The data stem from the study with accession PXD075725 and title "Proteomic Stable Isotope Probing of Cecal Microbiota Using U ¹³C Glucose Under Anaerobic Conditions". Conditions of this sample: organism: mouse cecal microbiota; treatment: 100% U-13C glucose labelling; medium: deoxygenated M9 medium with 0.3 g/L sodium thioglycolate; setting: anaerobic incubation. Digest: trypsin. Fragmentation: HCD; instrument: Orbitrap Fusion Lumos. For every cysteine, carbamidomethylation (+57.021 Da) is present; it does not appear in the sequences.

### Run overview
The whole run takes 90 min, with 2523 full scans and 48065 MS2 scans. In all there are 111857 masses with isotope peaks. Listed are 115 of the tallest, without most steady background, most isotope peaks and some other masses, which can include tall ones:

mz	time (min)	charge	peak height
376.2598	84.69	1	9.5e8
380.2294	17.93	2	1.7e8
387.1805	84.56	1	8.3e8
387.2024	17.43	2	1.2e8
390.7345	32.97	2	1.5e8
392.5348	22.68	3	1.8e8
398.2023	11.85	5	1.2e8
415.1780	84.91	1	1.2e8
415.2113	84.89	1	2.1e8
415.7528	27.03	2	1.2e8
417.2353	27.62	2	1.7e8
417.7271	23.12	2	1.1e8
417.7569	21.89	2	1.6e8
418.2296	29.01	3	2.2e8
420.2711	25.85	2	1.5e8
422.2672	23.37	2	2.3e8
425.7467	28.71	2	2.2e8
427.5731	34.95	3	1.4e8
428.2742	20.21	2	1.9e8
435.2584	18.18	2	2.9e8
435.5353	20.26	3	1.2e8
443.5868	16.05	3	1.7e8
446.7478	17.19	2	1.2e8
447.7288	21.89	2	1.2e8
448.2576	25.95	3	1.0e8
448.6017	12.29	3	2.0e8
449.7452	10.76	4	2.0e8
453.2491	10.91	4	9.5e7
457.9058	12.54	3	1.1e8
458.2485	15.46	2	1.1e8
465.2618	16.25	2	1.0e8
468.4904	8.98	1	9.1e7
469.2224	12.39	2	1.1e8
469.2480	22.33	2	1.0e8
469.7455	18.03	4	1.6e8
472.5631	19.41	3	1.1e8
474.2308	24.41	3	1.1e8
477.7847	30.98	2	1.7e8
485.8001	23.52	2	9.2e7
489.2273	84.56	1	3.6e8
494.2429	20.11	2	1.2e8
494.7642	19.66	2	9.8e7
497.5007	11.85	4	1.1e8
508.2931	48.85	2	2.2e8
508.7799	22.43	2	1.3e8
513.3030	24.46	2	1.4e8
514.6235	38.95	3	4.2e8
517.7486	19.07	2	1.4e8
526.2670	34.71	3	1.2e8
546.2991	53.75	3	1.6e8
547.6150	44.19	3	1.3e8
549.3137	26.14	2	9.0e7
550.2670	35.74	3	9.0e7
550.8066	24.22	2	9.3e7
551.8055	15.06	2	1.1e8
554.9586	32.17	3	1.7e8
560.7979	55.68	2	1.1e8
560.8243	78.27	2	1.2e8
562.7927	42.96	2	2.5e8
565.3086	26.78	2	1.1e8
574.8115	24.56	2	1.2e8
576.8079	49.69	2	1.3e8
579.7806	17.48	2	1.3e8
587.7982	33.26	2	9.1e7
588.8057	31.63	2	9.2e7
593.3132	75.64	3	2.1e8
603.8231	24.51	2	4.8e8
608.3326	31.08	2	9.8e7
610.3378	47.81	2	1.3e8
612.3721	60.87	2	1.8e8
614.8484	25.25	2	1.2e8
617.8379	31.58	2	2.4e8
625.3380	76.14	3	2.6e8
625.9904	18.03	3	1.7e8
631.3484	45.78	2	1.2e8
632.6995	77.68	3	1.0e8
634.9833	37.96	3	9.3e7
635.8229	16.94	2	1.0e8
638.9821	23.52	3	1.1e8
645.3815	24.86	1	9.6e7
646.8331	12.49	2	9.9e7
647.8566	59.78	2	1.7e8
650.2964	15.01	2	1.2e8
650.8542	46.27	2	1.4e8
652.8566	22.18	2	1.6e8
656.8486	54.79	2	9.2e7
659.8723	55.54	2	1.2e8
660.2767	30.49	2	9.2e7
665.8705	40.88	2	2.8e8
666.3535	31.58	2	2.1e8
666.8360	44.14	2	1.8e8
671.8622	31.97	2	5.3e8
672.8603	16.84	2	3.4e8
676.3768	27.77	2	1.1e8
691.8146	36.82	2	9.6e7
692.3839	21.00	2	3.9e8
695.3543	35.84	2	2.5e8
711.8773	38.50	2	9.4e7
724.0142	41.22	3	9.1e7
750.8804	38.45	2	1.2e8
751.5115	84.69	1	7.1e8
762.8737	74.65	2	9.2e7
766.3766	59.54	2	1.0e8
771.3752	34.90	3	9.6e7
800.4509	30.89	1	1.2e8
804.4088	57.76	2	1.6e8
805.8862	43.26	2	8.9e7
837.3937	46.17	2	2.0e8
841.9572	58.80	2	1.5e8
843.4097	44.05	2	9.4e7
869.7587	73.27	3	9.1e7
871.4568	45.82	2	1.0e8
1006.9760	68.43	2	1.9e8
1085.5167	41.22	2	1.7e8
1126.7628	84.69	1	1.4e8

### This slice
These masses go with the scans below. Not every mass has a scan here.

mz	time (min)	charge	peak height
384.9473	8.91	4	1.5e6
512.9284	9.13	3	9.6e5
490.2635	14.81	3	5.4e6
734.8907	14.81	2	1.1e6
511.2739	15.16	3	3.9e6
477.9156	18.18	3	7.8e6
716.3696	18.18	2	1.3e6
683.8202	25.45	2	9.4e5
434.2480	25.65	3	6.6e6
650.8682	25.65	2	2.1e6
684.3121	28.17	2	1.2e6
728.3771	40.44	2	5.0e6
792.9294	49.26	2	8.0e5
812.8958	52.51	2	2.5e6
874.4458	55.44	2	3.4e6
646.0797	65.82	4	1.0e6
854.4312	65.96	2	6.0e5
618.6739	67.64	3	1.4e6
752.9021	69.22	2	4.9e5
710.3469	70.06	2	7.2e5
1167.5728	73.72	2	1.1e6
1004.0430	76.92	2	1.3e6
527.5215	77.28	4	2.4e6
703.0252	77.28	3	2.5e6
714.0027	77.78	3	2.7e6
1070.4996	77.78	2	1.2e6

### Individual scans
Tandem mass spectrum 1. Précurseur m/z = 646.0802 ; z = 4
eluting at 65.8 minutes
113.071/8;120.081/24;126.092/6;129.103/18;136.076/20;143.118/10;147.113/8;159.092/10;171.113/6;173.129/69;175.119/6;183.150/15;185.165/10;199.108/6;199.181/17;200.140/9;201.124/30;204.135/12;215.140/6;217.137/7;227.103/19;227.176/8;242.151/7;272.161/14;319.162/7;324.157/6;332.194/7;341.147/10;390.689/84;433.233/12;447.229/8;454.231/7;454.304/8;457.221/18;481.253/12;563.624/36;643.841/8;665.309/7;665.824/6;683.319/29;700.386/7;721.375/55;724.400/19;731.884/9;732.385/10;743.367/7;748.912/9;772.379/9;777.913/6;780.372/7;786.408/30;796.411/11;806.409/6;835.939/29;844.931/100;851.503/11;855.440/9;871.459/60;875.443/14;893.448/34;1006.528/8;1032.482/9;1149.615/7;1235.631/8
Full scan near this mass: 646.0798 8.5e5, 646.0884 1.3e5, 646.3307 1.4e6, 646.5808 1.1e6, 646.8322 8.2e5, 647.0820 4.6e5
Ion assignments:
120.081,Imm-F
129.103,y1-H2O
147.113,y1
171.113,int TP-CO
173.129,int IS-CO
199.108,int TP
201.124,int IS
204.135,y2
215.140,int LT
227.103,int PE
242.151,int QI
319.162,y3
324.157,int PEP
341.147,int PEN
390.689,b7(2+)
447.229,b8(2+)
454.231,int IPEN
457.221,b4
563.624,y15(3+)
665.309,b6-H2O
683.319,b6
731.884,y13(2+)
732.385,y13(2+) iso1
780.372,b7
796.411,y14(2+)
806.409,y7
835.939,b15-H2O(2+)
844.931,b15(2+)
875.443,b8-H2O
893.448,b8
1006.528,y9
1235.631,y11
Putative peptide: FAHTPEPIPENLTQISDLMKDGK
Confidence: high, 99%
Other contenders: none close

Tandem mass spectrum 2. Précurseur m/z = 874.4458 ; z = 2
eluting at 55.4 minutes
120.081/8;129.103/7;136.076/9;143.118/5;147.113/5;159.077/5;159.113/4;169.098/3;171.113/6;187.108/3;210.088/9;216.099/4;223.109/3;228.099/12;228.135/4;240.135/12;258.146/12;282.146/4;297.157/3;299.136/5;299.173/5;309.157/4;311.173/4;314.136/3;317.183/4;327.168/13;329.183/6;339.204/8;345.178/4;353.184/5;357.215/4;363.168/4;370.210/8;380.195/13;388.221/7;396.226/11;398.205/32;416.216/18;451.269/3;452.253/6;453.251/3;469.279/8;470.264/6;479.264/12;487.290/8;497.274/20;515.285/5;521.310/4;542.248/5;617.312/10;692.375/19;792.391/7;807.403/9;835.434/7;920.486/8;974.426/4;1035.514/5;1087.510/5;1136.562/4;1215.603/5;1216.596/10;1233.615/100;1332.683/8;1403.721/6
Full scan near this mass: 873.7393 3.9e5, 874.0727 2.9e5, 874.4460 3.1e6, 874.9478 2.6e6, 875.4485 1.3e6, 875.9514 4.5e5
Ion assignments:
120.081,Imm-F
129.103,y1-H2O
143.118,int VA-CO
147.113,y1
159.077,b2
159.113,int SV-CO
169.098,int SV-H2O
171.113,int VA
187.108,int SV
228.099,b3-H2O
228.135,int NL
240.135,int SVA-H2O
258.146,int SVA
314.136,int PTD
317.183,a4
327.168,b4-H2O
345.178,b4
357.215,y3-NH3
388.221,a5
398.205,b5-H2O
416.216,b5
487.290,a6
497.274,b6-H2O
515.285,b6
521.310,y4
542.248,int PTDID
617.312,y11(2+)
692.375,y6
807.403,y7
920.486,y8
1035.514,y9
1136.562,y10
1215.603,y11-H2O
1216.596,y11-NH3
1233.615,y11
1332.683,y12
1403.721,y13
Putative peptide: GTSVAVPTDIDGNFNLK
Confidence: high, 98%
Other contenders: none close

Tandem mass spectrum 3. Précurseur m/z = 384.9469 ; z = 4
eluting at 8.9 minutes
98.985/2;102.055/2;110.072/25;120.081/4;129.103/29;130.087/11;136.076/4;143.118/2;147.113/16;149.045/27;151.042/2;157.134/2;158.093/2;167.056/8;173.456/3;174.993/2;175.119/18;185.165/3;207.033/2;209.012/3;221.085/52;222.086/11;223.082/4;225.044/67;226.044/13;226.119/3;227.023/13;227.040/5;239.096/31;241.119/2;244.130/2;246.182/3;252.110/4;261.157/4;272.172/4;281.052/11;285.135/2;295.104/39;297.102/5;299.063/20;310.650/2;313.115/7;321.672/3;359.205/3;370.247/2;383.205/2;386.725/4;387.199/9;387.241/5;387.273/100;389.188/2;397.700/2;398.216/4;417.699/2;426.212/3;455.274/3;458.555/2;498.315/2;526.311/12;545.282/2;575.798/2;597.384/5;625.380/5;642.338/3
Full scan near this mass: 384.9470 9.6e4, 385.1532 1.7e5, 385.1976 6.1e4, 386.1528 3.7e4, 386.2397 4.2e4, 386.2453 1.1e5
Ion assignments:
102.055,Imm-E
110.072,Imm-H
120.081,Imm-F
129.103,y1-H2O
130.087,y1-NH3
147.113,y1
241.119,b2-NH3
244.130,y2-NH3
261.157,y2
321.672,y5(2+)
389.188,b7-NH3(2+)
397.700,b7(2+)
398.216,y3
426.212,b11(3+)
545.282,y4
575.798,y10(2+)
642.338,y5
Putative peptide: KEEGGRHTPFHNK
Confidence: fairly high, 90%
Other contenders: none close

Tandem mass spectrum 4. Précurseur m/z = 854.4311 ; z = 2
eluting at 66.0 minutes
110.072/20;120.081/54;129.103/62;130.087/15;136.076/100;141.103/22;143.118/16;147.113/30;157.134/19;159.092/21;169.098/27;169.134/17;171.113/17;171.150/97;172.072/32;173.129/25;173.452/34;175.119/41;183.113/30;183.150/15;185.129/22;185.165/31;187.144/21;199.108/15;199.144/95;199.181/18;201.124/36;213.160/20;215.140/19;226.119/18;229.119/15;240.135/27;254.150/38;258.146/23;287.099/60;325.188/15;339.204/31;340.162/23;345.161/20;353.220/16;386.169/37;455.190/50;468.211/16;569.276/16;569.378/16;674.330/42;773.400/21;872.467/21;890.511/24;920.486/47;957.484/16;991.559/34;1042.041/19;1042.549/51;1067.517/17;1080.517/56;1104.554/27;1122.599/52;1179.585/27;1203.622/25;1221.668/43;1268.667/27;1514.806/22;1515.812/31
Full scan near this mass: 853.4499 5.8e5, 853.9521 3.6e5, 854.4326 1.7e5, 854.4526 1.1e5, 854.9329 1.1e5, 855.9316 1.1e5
Ion assignments:
136.076,Imm-Y
157.134,a2
175.119,y1
185.129,b2
920.486,y8
1080.517,y9
1179.585,y10
Putative peptide: ALACLVCPISDYGLR
Confidence: fairly high, 90%
Other contenders: none close

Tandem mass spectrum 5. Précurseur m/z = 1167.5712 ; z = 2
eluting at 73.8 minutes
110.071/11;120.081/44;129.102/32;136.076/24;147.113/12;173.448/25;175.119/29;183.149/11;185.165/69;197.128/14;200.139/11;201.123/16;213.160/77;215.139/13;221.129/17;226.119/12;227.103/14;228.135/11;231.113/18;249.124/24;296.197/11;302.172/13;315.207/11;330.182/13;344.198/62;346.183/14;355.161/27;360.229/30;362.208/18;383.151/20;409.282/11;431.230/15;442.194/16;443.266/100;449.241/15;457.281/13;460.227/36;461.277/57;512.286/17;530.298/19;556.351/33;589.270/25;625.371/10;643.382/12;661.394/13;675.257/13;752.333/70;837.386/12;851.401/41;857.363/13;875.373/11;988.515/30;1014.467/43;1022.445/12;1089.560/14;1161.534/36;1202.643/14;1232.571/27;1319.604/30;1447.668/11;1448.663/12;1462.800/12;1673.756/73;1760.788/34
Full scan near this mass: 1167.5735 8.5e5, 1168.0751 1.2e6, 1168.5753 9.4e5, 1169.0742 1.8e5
Ion assignments:
120.081,Imm-F
136.076,Imm-Y
175.119,y1
185.165,a2
197.128,int TI-H2O
201.123,int IS
213.160,b2
215.139,int TI
221.129,int FT-CO
227.103,int PE
231.113,int FT-H2O
249.124,int FT
302.172,int TIS
344.198,int IFT-H2O
346.183,y3
355.161,int PEQ
360.229,b3
362.208,int IFT
442.194,int SPEQ
443.266,b4-H2O
449.241,int FTIS
460.227,y4
461.277,b4
556.351,b5-H2O
589.270,y5
643.382,b6-H2O
661.394,b6
752.333,y6
837.386,y14(2+)
851.401,y7
1014.467,y8
1161.534,y9
1232.571,y10
1319.604,y11
1447.668,y12
1448.663,y12 iso1
1673.756,y14
1760.788,y15
Putative peptide: VIFTISPEQSAFYVYENGNR
Confidence: high, 99%
Other contenders: none close

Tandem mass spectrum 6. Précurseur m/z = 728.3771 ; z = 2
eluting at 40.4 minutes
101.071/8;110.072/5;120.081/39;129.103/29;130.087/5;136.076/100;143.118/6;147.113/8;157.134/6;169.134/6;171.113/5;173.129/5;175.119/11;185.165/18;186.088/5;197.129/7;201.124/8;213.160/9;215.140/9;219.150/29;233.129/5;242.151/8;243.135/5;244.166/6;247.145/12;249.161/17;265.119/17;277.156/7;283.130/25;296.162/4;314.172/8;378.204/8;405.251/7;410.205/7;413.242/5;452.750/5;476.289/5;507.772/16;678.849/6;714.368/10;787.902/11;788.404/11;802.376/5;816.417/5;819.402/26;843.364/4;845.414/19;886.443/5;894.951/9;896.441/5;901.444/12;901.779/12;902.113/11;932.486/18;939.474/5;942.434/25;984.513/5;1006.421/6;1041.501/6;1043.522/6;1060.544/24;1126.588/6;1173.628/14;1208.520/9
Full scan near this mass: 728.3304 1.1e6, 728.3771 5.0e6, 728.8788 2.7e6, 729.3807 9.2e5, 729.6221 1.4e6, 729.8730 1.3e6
Ion assignments:
101.071,Imm-Q
136.076,Imm-Y
265.119,y2-H2O
283.130,y2
378.204,y3-H2O
405.251,b3
410.205,b7(2+)
476.289,b4
802.376,b7-NH3
819.402,b7
932.486,b8
1043.522,b9-NH3
1060.544,b9
1173.628,b10
Putative peptide: KYIADNNIQLYT
Confidence: high, 99%
Other contenders: none close

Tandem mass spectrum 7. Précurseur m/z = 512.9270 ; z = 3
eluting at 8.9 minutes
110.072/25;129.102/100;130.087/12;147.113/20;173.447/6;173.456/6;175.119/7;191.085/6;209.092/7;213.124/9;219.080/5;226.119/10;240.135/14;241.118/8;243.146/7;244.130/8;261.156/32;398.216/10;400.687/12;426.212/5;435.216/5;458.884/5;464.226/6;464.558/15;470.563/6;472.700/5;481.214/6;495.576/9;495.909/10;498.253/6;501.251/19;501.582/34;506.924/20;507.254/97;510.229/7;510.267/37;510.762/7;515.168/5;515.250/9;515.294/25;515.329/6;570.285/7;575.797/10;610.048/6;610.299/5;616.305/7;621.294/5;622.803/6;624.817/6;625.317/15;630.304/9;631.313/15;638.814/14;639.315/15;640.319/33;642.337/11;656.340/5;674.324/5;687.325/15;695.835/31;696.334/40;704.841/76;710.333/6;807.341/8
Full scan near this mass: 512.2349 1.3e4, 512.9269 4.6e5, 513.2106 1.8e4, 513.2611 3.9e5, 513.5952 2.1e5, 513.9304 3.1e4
Same neutral mass as scan 3, at another charge and at about the same time. Shared peaks include that scan's y1, y2, y3, y5 and y10(2+).
Ion assignments:
110.072,Imm-H
129.102,y1-H2O
130.087,y1-NH3
147.113,y1
240.135,b2-H2O
241.118,b2-NH3
243.146,y2-H2O
244.130,y2-NH3
261.156,y2
398.216,y3
506.924,p-H2O(3+)
507.254,p-NH3(3+)
510.267,y8-NH3(2+)
570.285,b10(2+)
575.797,y10(2+)
630.304,b11-NH3(2+)
631.313,y11-H2O(2+)
638.814,b11(2+)
639.315,b11(2+) iso1
640.319,y11(2+)
642.337,y5
687.325,b12-NH3(2+)
695.835,b12(2+)
696.334,y12-NH3(2+)
704.841,y12(2+)
Putative peptide: KEEGGRHTPFHNK
Confidence: high, 99%
Other contenders: none close

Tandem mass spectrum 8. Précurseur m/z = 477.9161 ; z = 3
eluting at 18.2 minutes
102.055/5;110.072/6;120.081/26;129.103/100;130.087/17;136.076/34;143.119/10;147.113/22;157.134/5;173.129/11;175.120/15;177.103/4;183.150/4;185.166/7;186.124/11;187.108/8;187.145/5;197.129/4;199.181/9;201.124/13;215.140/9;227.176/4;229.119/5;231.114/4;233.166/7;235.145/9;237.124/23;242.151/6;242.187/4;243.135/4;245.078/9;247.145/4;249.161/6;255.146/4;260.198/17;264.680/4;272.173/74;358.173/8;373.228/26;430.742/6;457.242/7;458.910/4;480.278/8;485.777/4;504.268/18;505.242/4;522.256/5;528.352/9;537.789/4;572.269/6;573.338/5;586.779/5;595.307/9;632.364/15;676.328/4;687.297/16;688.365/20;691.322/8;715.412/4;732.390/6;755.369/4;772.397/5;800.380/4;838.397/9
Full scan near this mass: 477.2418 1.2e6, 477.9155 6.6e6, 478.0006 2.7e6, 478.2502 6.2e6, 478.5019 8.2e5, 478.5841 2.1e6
Ion assignments:
102.055,Imm-E
129.103,y1-H2O
130.087,y1-NH3
147.113,y1
242.187,y2-H2O
260.198,y2
358.173,b4
373.228,y6(2+)
430.742,y7(2+)
457.242,b5
458.910,y12(3+)
504.268,y4
522.256,b10(2+)
537.789,y9(2+)
572.269,b6
586.779,b11(2+)
595.307,y10(2+)
632.364,y5
687.297,b7
800.380,b8
Putative peptide: GGKDVDDLKDELK
Confidence: high, 99%
Other contenders: none close

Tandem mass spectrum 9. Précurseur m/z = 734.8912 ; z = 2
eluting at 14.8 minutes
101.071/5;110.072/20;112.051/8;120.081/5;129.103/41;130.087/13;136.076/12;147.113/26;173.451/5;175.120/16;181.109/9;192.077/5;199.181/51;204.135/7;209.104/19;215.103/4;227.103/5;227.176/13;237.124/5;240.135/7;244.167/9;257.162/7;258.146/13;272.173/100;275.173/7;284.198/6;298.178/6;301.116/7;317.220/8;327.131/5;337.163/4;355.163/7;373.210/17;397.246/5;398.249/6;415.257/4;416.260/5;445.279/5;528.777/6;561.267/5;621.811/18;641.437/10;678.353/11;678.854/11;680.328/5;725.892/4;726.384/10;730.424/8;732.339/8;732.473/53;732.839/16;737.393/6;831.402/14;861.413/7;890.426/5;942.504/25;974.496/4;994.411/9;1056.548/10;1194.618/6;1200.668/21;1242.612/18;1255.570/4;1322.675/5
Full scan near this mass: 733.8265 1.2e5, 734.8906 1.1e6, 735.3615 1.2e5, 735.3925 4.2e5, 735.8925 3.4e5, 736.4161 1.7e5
Ion assignments:
101.071,Imm-Q
129.103,y1-H2O
130.087,y1-NH3
147.113,y1
199.181,a2
227.176,b2
257.162,y2-H2O
258.146,y2-NH3
275.173,y2
284.198,b3
301.116,int GEN
327.131,int NPD
445.279,y4
528.777,y9(2+)
621.811,y11(2+)
678.353,y12(2+)
678.854,y12(2+) iso1
725.892,p-H2O(2+)
726.384,p-NH3(2+)
730.424,y6
942.504,y8
1056.548,y9
1194.618,b11
1242.612,y11
1322.675,b12
Putative peptide: LIGENPDREGLQK
Confidence: high, 99%
Other contenders: none close

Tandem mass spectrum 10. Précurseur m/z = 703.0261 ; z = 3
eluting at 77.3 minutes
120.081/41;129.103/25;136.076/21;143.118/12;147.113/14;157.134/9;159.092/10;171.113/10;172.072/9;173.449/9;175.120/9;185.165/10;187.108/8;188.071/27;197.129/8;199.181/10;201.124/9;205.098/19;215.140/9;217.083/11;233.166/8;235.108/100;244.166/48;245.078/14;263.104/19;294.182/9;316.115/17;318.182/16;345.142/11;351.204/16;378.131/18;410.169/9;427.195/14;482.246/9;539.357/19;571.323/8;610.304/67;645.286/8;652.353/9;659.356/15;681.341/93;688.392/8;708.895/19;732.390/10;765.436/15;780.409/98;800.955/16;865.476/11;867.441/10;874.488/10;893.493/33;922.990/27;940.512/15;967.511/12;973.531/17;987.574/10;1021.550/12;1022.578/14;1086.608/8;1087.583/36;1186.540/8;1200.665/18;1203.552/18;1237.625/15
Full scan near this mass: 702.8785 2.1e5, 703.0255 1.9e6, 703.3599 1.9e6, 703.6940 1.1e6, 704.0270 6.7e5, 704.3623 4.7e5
Ion assignments:
120.081,Imm-F
129.103,y1-H2O
147.113,y1
235.108,a2
244.166,y2
263.104,b2
316.115,int DEA
378.131,b3
652.353,y12(2+)
688.392,y6
708.895,y13(2+)
765.436,y14(2+)
800.955,y15(2+)
865.476,y16(2+)
874.488,y8
922.990,y17(2+)
987.574,y9
Putative peptide: DFDEALLNAMLSVGHHIPK
Confidence: high, 99%
Other contenders: none close

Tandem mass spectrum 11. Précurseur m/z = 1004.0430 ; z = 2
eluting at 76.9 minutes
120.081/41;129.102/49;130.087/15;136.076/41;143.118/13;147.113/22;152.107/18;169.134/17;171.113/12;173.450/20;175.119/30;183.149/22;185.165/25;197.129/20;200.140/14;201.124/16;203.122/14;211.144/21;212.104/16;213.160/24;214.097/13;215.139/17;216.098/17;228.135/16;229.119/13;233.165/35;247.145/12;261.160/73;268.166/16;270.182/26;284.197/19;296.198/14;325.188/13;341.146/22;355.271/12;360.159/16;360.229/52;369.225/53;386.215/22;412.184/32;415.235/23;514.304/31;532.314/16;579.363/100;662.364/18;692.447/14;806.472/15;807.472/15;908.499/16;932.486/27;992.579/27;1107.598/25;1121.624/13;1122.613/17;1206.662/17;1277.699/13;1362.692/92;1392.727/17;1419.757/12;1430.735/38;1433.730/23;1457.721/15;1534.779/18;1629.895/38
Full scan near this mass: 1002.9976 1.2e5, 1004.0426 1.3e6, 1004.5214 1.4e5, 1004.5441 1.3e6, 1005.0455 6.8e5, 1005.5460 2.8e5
Ion assignments:
120.081,Imm-F
129.102,y1-H2O
130.087,y1-NH3
147.113,y1
200.140,y2-H2O
201.124,y2-NH3
233.165,a2
261.160,b2
360.229,b3
1362.692,y13
1433.730,y14
1534.779,y15
Putative peptide: LFVITAPLANFEAATTEAK
Confidence: fairly high, 90%
Other contenders: none close

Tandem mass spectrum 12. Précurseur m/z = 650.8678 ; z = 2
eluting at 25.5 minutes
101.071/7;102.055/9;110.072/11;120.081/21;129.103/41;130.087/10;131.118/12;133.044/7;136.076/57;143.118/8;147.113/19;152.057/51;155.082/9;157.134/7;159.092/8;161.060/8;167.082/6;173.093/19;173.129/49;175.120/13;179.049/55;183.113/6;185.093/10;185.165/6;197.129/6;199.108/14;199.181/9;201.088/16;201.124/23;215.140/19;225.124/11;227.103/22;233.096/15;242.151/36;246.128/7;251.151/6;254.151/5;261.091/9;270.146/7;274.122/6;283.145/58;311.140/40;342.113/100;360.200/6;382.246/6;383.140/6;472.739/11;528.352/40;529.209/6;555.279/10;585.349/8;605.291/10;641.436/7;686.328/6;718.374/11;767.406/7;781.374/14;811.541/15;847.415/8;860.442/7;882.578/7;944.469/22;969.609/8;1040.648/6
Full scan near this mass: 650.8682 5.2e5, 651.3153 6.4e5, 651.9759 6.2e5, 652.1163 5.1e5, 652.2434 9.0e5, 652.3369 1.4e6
Ion assignments:
102.055,a1
129.103,y1-H2O
130.087,y1-NH3
147.113,y1
233.096,a2
261.091,b2
528.352,y5
529.209,b6-H2O
641.436,y6
811.541,y8
882.578,y9
969.609,y10
1040.648,y11
Putative peptide: EMASAGLIPGVKK
Confidence: fairly high, 90%
Other contenders: none close

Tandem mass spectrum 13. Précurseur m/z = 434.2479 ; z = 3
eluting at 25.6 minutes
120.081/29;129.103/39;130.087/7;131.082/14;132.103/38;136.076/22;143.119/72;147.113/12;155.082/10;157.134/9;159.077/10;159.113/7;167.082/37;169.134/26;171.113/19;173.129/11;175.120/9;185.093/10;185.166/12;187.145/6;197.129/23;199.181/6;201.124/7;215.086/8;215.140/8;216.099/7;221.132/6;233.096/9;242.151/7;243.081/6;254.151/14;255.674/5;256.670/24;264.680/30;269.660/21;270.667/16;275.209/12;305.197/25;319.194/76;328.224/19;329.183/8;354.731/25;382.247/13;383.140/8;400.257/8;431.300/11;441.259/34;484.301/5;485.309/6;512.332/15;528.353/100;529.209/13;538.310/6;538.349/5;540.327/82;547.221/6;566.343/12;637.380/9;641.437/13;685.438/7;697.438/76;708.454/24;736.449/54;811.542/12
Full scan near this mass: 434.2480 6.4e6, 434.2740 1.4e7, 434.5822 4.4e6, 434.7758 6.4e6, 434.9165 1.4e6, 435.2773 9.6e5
The same neutral mass as scan 12, at another charge and at about the same time. Shared peaks include that scan's y1, y5, y6 and y8.
Ion assignments:
129.103,y1-H2O
130.087,y1-NH3
147.113,y1
233.096,a2
243.081,b2-H2O
264.680,y5(2+)
275.209,y2
431.300,y4
485.309,y10(2+)
528.353,y5
529.209,b6-H2O
547.221,b6
641.437,y6
811.542,y8
Putative peptide: EMASAGLIPGVKK
Confidence: high, 99%
Other contenders: none close

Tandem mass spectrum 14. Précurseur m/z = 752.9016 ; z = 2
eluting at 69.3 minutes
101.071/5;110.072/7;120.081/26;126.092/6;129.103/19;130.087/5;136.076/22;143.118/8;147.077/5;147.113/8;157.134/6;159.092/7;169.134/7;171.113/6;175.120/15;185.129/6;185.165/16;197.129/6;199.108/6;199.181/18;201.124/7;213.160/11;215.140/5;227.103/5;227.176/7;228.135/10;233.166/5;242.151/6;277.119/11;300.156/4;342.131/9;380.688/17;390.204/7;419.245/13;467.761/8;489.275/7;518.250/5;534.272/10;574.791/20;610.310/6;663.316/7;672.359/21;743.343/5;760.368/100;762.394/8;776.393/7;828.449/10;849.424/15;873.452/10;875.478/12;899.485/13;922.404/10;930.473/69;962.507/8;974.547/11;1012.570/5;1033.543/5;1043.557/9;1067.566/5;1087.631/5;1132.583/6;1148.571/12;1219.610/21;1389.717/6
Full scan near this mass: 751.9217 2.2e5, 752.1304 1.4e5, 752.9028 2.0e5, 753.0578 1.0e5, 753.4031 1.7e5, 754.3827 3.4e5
Ion assignments:
175.120,y1
489.275,y5
762.394,y8
875.478,y9
974.547,y10
1087.631,y11
Putative peptide: MNTALVIMAAGLGSR
Confidence: fairly high, 90%
Other contenders: none close

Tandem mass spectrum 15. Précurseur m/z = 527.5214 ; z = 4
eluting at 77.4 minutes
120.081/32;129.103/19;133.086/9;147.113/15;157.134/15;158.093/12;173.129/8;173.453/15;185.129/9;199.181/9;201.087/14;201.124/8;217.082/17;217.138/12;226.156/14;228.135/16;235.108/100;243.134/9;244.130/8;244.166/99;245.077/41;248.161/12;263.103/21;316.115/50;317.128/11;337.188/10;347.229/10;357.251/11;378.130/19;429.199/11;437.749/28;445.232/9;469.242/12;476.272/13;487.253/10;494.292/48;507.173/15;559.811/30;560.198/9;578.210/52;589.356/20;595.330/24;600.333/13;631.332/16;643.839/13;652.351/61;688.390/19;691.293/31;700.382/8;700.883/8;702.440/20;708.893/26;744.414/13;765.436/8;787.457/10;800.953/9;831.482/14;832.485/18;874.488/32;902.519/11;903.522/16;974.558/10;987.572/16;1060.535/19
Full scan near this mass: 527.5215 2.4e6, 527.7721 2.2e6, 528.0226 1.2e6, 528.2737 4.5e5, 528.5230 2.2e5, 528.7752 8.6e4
The same neutral mass as scan 10, at another charge and at about the same time. Recurring here: scan 10's y2, y6, y8, y9, y12(2+), y13(2+), y14(2+) and y15(2+).
Ion assignments:
120.081,Imm-F
129.103,y1-H2O
147.113,y1
157.134,int AL-CO
173.129,int LS-CO
185.129,int AL
201.087,int EA
201.124,int LS
217.082,int DE-CO
226.156,y2-H2O
228.135,int LN
235.108,a2
244.130,int SVG
244.166,y2
245.077,int DE
263.103,b2
316.115,int DEA
317.128,int NAM
357.251,y3
378.130,b3
429.199,int DEAL
437.749,y8(2+)
445.232,int GHHI
494.292,y9(2+)
507.173,b4
559.811,y10(2+)
560.198,b5-H2O
578.210,b5
595.330,y11(2+)
643.839,y12-NH3(2+)
652.351,y12(2+)
688.390,y6
691.293,b6
700.382,y13-NH3(2+)
700.883,y13-NH3(2+) iso1
708.893,y13(2+)
765.436,y14(2+)
787.457,y7
800.953,y15(2+)
874.488,y8
987.572,y9
Putative peptide: DFDEALLNAMLSVGHHIPK
Confidence: high, 99%
Other contenders: none close

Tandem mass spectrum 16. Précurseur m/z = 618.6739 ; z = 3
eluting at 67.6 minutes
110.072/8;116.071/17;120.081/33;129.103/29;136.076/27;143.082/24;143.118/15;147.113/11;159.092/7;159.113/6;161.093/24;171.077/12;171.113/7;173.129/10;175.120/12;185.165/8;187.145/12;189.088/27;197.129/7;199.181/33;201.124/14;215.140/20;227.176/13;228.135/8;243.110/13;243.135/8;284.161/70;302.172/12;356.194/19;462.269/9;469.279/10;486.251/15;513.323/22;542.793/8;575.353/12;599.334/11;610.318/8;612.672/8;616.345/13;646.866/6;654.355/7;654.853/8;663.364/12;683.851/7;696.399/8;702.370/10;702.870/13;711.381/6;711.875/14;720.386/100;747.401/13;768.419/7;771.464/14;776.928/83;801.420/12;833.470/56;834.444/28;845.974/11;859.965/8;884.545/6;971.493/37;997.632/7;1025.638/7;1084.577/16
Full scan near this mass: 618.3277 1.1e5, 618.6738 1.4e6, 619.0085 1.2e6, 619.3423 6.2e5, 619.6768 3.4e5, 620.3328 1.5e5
Ion assignments:
110.072,Imm-H
161.093,a2
171.077,b2-H2O
173.129,int TV-CO
175.120,y1
187.145,int TL-CO
189.088,b2
197.129,int TL-H2O
199.181,int LI-CO
201.124,int TV
215.140,int TL
227.176,int LI
228.135,int IN
243.110,int NQ
284.161,b3-H2O
302.172,b3
356.194,int INQ
462.269,y4
469.279,int LINQ
486.251,y9(2+)
542.793,y10(2+)
575.353,y5
599.334,y11(2+)
612.672,p-H2O(3+)
654.355,y12-H2O(2+)
654.853,y12-NH3(2+)
663.364,y12(2+)
711.381,y13-H2O(2+)
711.875,y13-NH3(2+)
720.386,y13(2+)
747.401,y7
768.419,y14-NH3(2+)
776.928,y14(2+)
833.470,y15(2+)
971.493,y9
1084.577,y10
Putative peptide: STLINQLLHSGDLTVSR
Confidence: high, 99%
Other contenders: none close

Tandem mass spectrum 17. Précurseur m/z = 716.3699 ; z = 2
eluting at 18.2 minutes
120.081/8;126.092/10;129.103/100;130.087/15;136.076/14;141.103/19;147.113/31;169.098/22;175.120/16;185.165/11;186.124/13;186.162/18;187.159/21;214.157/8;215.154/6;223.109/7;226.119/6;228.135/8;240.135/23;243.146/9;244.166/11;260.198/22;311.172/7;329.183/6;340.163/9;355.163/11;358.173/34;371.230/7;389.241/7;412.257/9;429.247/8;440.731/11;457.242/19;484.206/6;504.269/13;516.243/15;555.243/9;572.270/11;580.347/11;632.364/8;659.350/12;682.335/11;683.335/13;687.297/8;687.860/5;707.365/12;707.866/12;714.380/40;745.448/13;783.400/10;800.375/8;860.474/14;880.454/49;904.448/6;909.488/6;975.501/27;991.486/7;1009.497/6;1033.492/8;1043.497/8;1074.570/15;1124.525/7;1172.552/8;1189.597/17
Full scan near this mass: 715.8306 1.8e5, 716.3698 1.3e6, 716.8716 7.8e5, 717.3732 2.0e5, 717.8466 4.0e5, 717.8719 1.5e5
Same neutral mass as scan 8, at another charge and at about the same time. The peaks in common include that scan's b5, b6, b7, b8, y1, y2, y4 and y5.
Ion assignments:
129.103,y1-H2O
130.087,y1-NH3
147.113,y1
226.119,b3-NH3
243.146,b3
260.198,y2
340.163,b4-H2O
358.173,b4
371.230,y3-H2O
389.241,y3
429.247,a5
457.242,b5
504.269,y4
555.243,b6-NH3
572.270,b6
632.364,y5
659.350,y11(2+)
687.297,b7
687.860,y12(2+)
707.365,p-H2O(2+)
707.866,p-NH3(2+)
745.448,y6
800.375,b8
860.474,y7
975.501,y8
1043.497,b10
1074.570,y9
1172.552,b11
1189.597,y10
Putative peptide: GGKDVDDLKDELK
Confidence: high, 99%
Other contenders: none close

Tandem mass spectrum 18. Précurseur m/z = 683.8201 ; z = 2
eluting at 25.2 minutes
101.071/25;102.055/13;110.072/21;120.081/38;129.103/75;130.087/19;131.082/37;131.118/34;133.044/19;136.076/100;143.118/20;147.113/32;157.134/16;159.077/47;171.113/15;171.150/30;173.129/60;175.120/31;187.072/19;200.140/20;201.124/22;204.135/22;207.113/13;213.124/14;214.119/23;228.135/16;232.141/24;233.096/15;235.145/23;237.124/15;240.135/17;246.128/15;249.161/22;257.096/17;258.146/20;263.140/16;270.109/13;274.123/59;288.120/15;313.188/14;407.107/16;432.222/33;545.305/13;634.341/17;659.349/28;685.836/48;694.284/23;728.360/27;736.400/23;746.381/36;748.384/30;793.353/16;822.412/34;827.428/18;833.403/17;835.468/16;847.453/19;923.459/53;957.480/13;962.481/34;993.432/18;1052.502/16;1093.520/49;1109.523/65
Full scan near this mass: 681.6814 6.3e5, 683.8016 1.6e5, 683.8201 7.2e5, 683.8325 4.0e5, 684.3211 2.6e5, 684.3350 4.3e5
Ion assignments:
102.055,Imm-E
129.103,y1-H2O
130.087,y1-NH3
133.044,Imm-C(cam)
147.113,y1
246.128,a2
274.123,b2
634.341,y6
748.384,y7
847.453,y8
962.481,y9
1093.520,y10
Putative peptide: ICMDVNGTTEVK
Confidence: high, 99%
Other contenders: none close
Likely interfering peptide: SAVGETYNIAEGR, 2+, precursor 683.83. Ions: b2 159.077, y1 175.120, y2 232.141, b3 258.146, y4 432.222, y5 545.305, y6 659.349, y7 822.412, y8 923.459, y9 1052.502, y10 1109.523

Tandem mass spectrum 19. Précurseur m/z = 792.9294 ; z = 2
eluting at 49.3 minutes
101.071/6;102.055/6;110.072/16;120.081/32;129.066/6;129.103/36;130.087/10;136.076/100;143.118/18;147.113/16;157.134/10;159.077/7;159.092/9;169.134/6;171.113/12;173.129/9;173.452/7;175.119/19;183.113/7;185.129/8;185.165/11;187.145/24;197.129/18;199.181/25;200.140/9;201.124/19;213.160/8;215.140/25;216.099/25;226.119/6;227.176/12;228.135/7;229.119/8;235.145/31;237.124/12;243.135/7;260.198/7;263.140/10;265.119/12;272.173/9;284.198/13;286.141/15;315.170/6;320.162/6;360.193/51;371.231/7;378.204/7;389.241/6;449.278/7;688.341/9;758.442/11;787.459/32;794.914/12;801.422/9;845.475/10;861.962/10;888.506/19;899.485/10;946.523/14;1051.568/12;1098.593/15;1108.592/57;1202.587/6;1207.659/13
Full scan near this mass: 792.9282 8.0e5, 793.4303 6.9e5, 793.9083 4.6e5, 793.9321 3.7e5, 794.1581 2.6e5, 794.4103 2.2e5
Ion assignments:
102.055,Imm-E
129.103,y1-H2O
130.087,y1-NH3
136.076,Imm-Y
147.113,y1
173.129,int TV-CO
183.113,int TV-H2O
187.145,a2
197.129,b2-H2O
201.124,int TV
215.140,b2
229.119,int VE
235.145,int YV-CO
237.124,int TY-CO
243.135,int EL
260.198,y2
263.140,int YV
265.119,int TY
320.162,int YVG
360.193,b3-H2O
371.231,y3-H2O
378.204,b3
389.241,y3
787.459,y7
888.506,y8
1051.568,y9
1108.592,y10
1207.659,y11
Putative peptide: ITYVGYTPTTVELK
Confidence: high, 99%
Other contenders: none close

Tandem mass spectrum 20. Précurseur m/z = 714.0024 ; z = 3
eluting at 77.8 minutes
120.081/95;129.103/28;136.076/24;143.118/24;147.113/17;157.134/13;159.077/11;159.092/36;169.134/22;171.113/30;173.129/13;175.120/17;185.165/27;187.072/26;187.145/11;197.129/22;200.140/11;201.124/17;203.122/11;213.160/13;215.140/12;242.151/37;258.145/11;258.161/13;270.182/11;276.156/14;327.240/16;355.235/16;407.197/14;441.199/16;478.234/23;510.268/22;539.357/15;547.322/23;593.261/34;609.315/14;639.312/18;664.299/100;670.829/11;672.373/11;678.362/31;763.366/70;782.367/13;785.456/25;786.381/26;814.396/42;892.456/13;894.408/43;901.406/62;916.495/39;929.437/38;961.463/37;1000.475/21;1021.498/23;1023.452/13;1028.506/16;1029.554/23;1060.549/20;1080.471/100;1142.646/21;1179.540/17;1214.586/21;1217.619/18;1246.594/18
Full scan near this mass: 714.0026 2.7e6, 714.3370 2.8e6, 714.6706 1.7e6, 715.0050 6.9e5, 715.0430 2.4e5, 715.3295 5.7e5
Ion assignments:
129.103,y1-H2O
143.118,a2
147.113,y1
171.113,b2
242.151,b3
258.145,y2-H2O
276.156,y2
327.240,a4
355.235,b4
407.197,y3
478.234,y4
593.261,y5
664.299,y6
763.366,y7
894.408,y8
Putative peptide: VAAISSADDEVGQMVADAMEK as its M+3 isotope
Confidence: fairly high, 85%
Other contenders: VAAISAGDEEVGQM(+15.99)VADAMEK as its M+3 isotope [very low, 5%]
Different peptides fit this precursor.

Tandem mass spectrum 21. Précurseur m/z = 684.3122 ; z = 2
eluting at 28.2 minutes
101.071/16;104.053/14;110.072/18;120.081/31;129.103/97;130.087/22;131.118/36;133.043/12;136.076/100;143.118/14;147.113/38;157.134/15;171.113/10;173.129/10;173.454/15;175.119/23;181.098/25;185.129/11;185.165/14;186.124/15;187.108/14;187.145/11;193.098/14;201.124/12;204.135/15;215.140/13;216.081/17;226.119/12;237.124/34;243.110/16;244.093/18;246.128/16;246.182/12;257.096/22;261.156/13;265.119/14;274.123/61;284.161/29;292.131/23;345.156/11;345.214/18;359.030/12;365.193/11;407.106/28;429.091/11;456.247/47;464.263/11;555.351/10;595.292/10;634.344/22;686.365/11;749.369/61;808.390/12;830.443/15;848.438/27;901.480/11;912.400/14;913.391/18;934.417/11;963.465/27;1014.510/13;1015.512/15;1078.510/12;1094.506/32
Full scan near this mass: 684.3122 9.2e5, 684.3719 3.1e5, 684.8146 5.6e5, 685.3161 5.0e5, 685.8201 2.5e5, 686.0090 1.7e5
Compared with scan 18, the neutral mass is about 0.98 Da heavier. The peaks in common include scan 18's b2, y1 and y6. Moved by the same mass: that scan's y7 to 749.369, y8 to 848.438, y9 to 963.465, y10 to 1094.506.
Ion assignments:
104.053,Imm-M
129.103,y1-H2O
130.087,y1-NH3
133.043,Imm-C(cam)
147.113,y1
246.128,a2
246.182,y2
274.123,b2
407.106,int CMD
634.344,y6
749.369,y7
848.438,y8
963.465,y9
1094.506,y10
Putative peptide: ICMDVN(+0.98)GTTEVK
Confidence: high, 99%
Other contenders: none close

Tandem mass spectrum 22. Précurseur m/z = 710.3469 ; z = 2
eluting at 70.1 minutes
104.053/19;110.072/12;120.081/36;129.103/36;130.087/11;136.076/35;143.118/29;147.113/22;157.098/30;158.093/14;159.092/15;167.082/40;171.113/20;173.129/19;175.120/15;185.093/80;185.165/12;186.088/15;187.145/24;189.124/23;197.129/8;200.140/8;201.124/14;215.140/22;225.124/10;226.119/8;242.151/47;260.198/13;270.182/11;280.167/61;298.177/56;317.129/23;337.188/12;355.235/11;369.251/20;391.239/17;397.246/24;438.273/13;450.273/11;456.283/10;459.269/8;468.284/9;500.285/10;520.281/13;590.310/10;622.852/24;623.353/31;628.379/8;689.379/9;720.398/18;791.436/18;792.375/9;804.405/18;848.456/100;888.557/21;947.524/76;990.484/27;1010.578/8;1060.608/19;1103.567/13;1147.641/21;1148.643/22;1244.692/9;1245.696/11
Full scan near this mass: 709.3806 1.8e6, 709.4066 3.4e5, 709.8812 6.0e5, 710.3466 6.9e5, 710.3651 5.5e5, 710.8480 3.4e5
Ion assignments:
104.053,Imm-M
158.093,a2
159.092,Imm-W
175.120,y1
186.088,b2
317.129,b3
459.269,y5
590.310,y6
689.379,y7
804.405,y8
990.484,y9
1103.567,y10
Putative peptide: NAMLWDVMGGVAR
Confidence: fairly high, 90%
Other contenders: none close

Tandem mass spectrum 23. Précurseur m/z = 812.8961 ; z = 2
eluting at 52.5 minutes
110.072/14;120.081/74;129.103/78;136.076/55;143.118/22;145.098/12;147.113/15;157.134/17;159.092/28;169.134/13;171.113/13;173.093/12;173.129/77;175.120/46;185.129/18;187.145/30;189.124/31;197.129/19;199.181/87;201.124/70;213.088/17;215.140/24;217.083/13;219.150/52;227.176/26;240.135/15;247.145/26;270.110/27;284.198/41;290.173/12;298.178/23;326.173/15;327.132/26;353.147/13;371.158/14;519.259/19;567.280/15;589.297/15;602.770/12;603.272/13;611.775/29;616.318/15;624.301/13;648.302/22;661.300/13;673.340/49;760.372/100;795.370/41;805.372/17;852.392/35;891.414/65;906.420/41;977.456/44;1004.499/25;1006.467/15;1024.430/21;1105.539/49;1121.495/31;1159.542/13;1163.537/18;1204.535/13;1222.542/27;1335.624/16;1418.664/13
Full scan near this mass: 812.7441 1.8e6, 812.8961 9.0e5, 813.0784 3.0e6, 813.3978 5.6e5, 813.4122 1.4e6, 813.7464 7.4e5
Ion assignments:
120.081,Imm-F
171.113,y2-H2O
189.124,y2
240.135,b2-NH3
270.110,int PGD
290.173,y3
327.132,int GPGD
371.158,int PGDT
519.259,b4
602.770,b11-H2O(2+)
603.272,b11-H2O(2+) iso1
611.775,b11(2+)
648.302,b5
795.370,b6
852.392,b7
1006.467,b9
1121.495,b10
1204.535,b11-H2O
1222.542,b11
1335.624,b12
1418.664,b13-H2O
Putative peptide: KQFDEFGPGDTITVA
Confidence: high, 99%
Other contenders: none close

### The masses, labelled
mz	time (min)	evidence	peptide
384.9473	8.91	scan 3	KEEGGRHTPFHNK
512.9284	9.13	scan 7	KEEGGRHTPFHNK
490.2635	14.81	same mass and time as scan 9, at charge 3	LIGENPDREGLQK
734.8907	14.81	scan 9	LIGENPDREGLQK
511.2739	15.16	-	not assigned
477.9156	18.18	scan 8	GGKDVDDLKDELK
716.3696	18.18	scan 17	GGKDVDDLKDELK
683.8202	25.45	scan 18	ICMDVNGTTEVK
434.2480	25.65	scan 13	EMASAGLIPGVKK
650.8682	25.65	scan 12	EMASAGLIPGVKK
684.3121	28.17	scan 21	ICMDVN(+0.98)GTTEVK
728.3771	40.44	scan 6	KYIADNNIQLYT
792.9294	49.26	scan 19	ITYVGYTPTTVELK
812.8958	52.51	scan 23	KQFDEFGPGDTITVA
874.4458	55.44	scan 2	GTSVAVPTDIDGNFNLK
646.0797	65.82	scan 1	FAHTPEPIPENLTQISDLMKDGK
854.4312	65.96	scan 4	ALACLVCPISDYGLR
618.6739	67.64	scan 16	STLINQLLHSGDLTVSR
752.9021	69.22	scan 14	MNTALVIMAAGLGSR
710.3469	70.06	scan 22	NAMLWDVMGGVAR
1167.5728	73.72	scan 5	VIFTISPEQSAFYVYENGNR
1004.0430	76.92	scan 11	LFVITAPLANFEAATTEAK
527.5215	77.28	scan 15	DFDEALLNAMLSVGHHIPK
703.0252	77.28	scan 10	DFDEALLNAMLSVGHHIPK
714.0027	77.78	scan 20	VAAISSADDEVGQMVADAMEK as its M+3 isotope
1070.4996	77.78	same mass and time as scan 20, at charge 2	VAAISSADDEVGQMVADAMEK as its M+3 isotope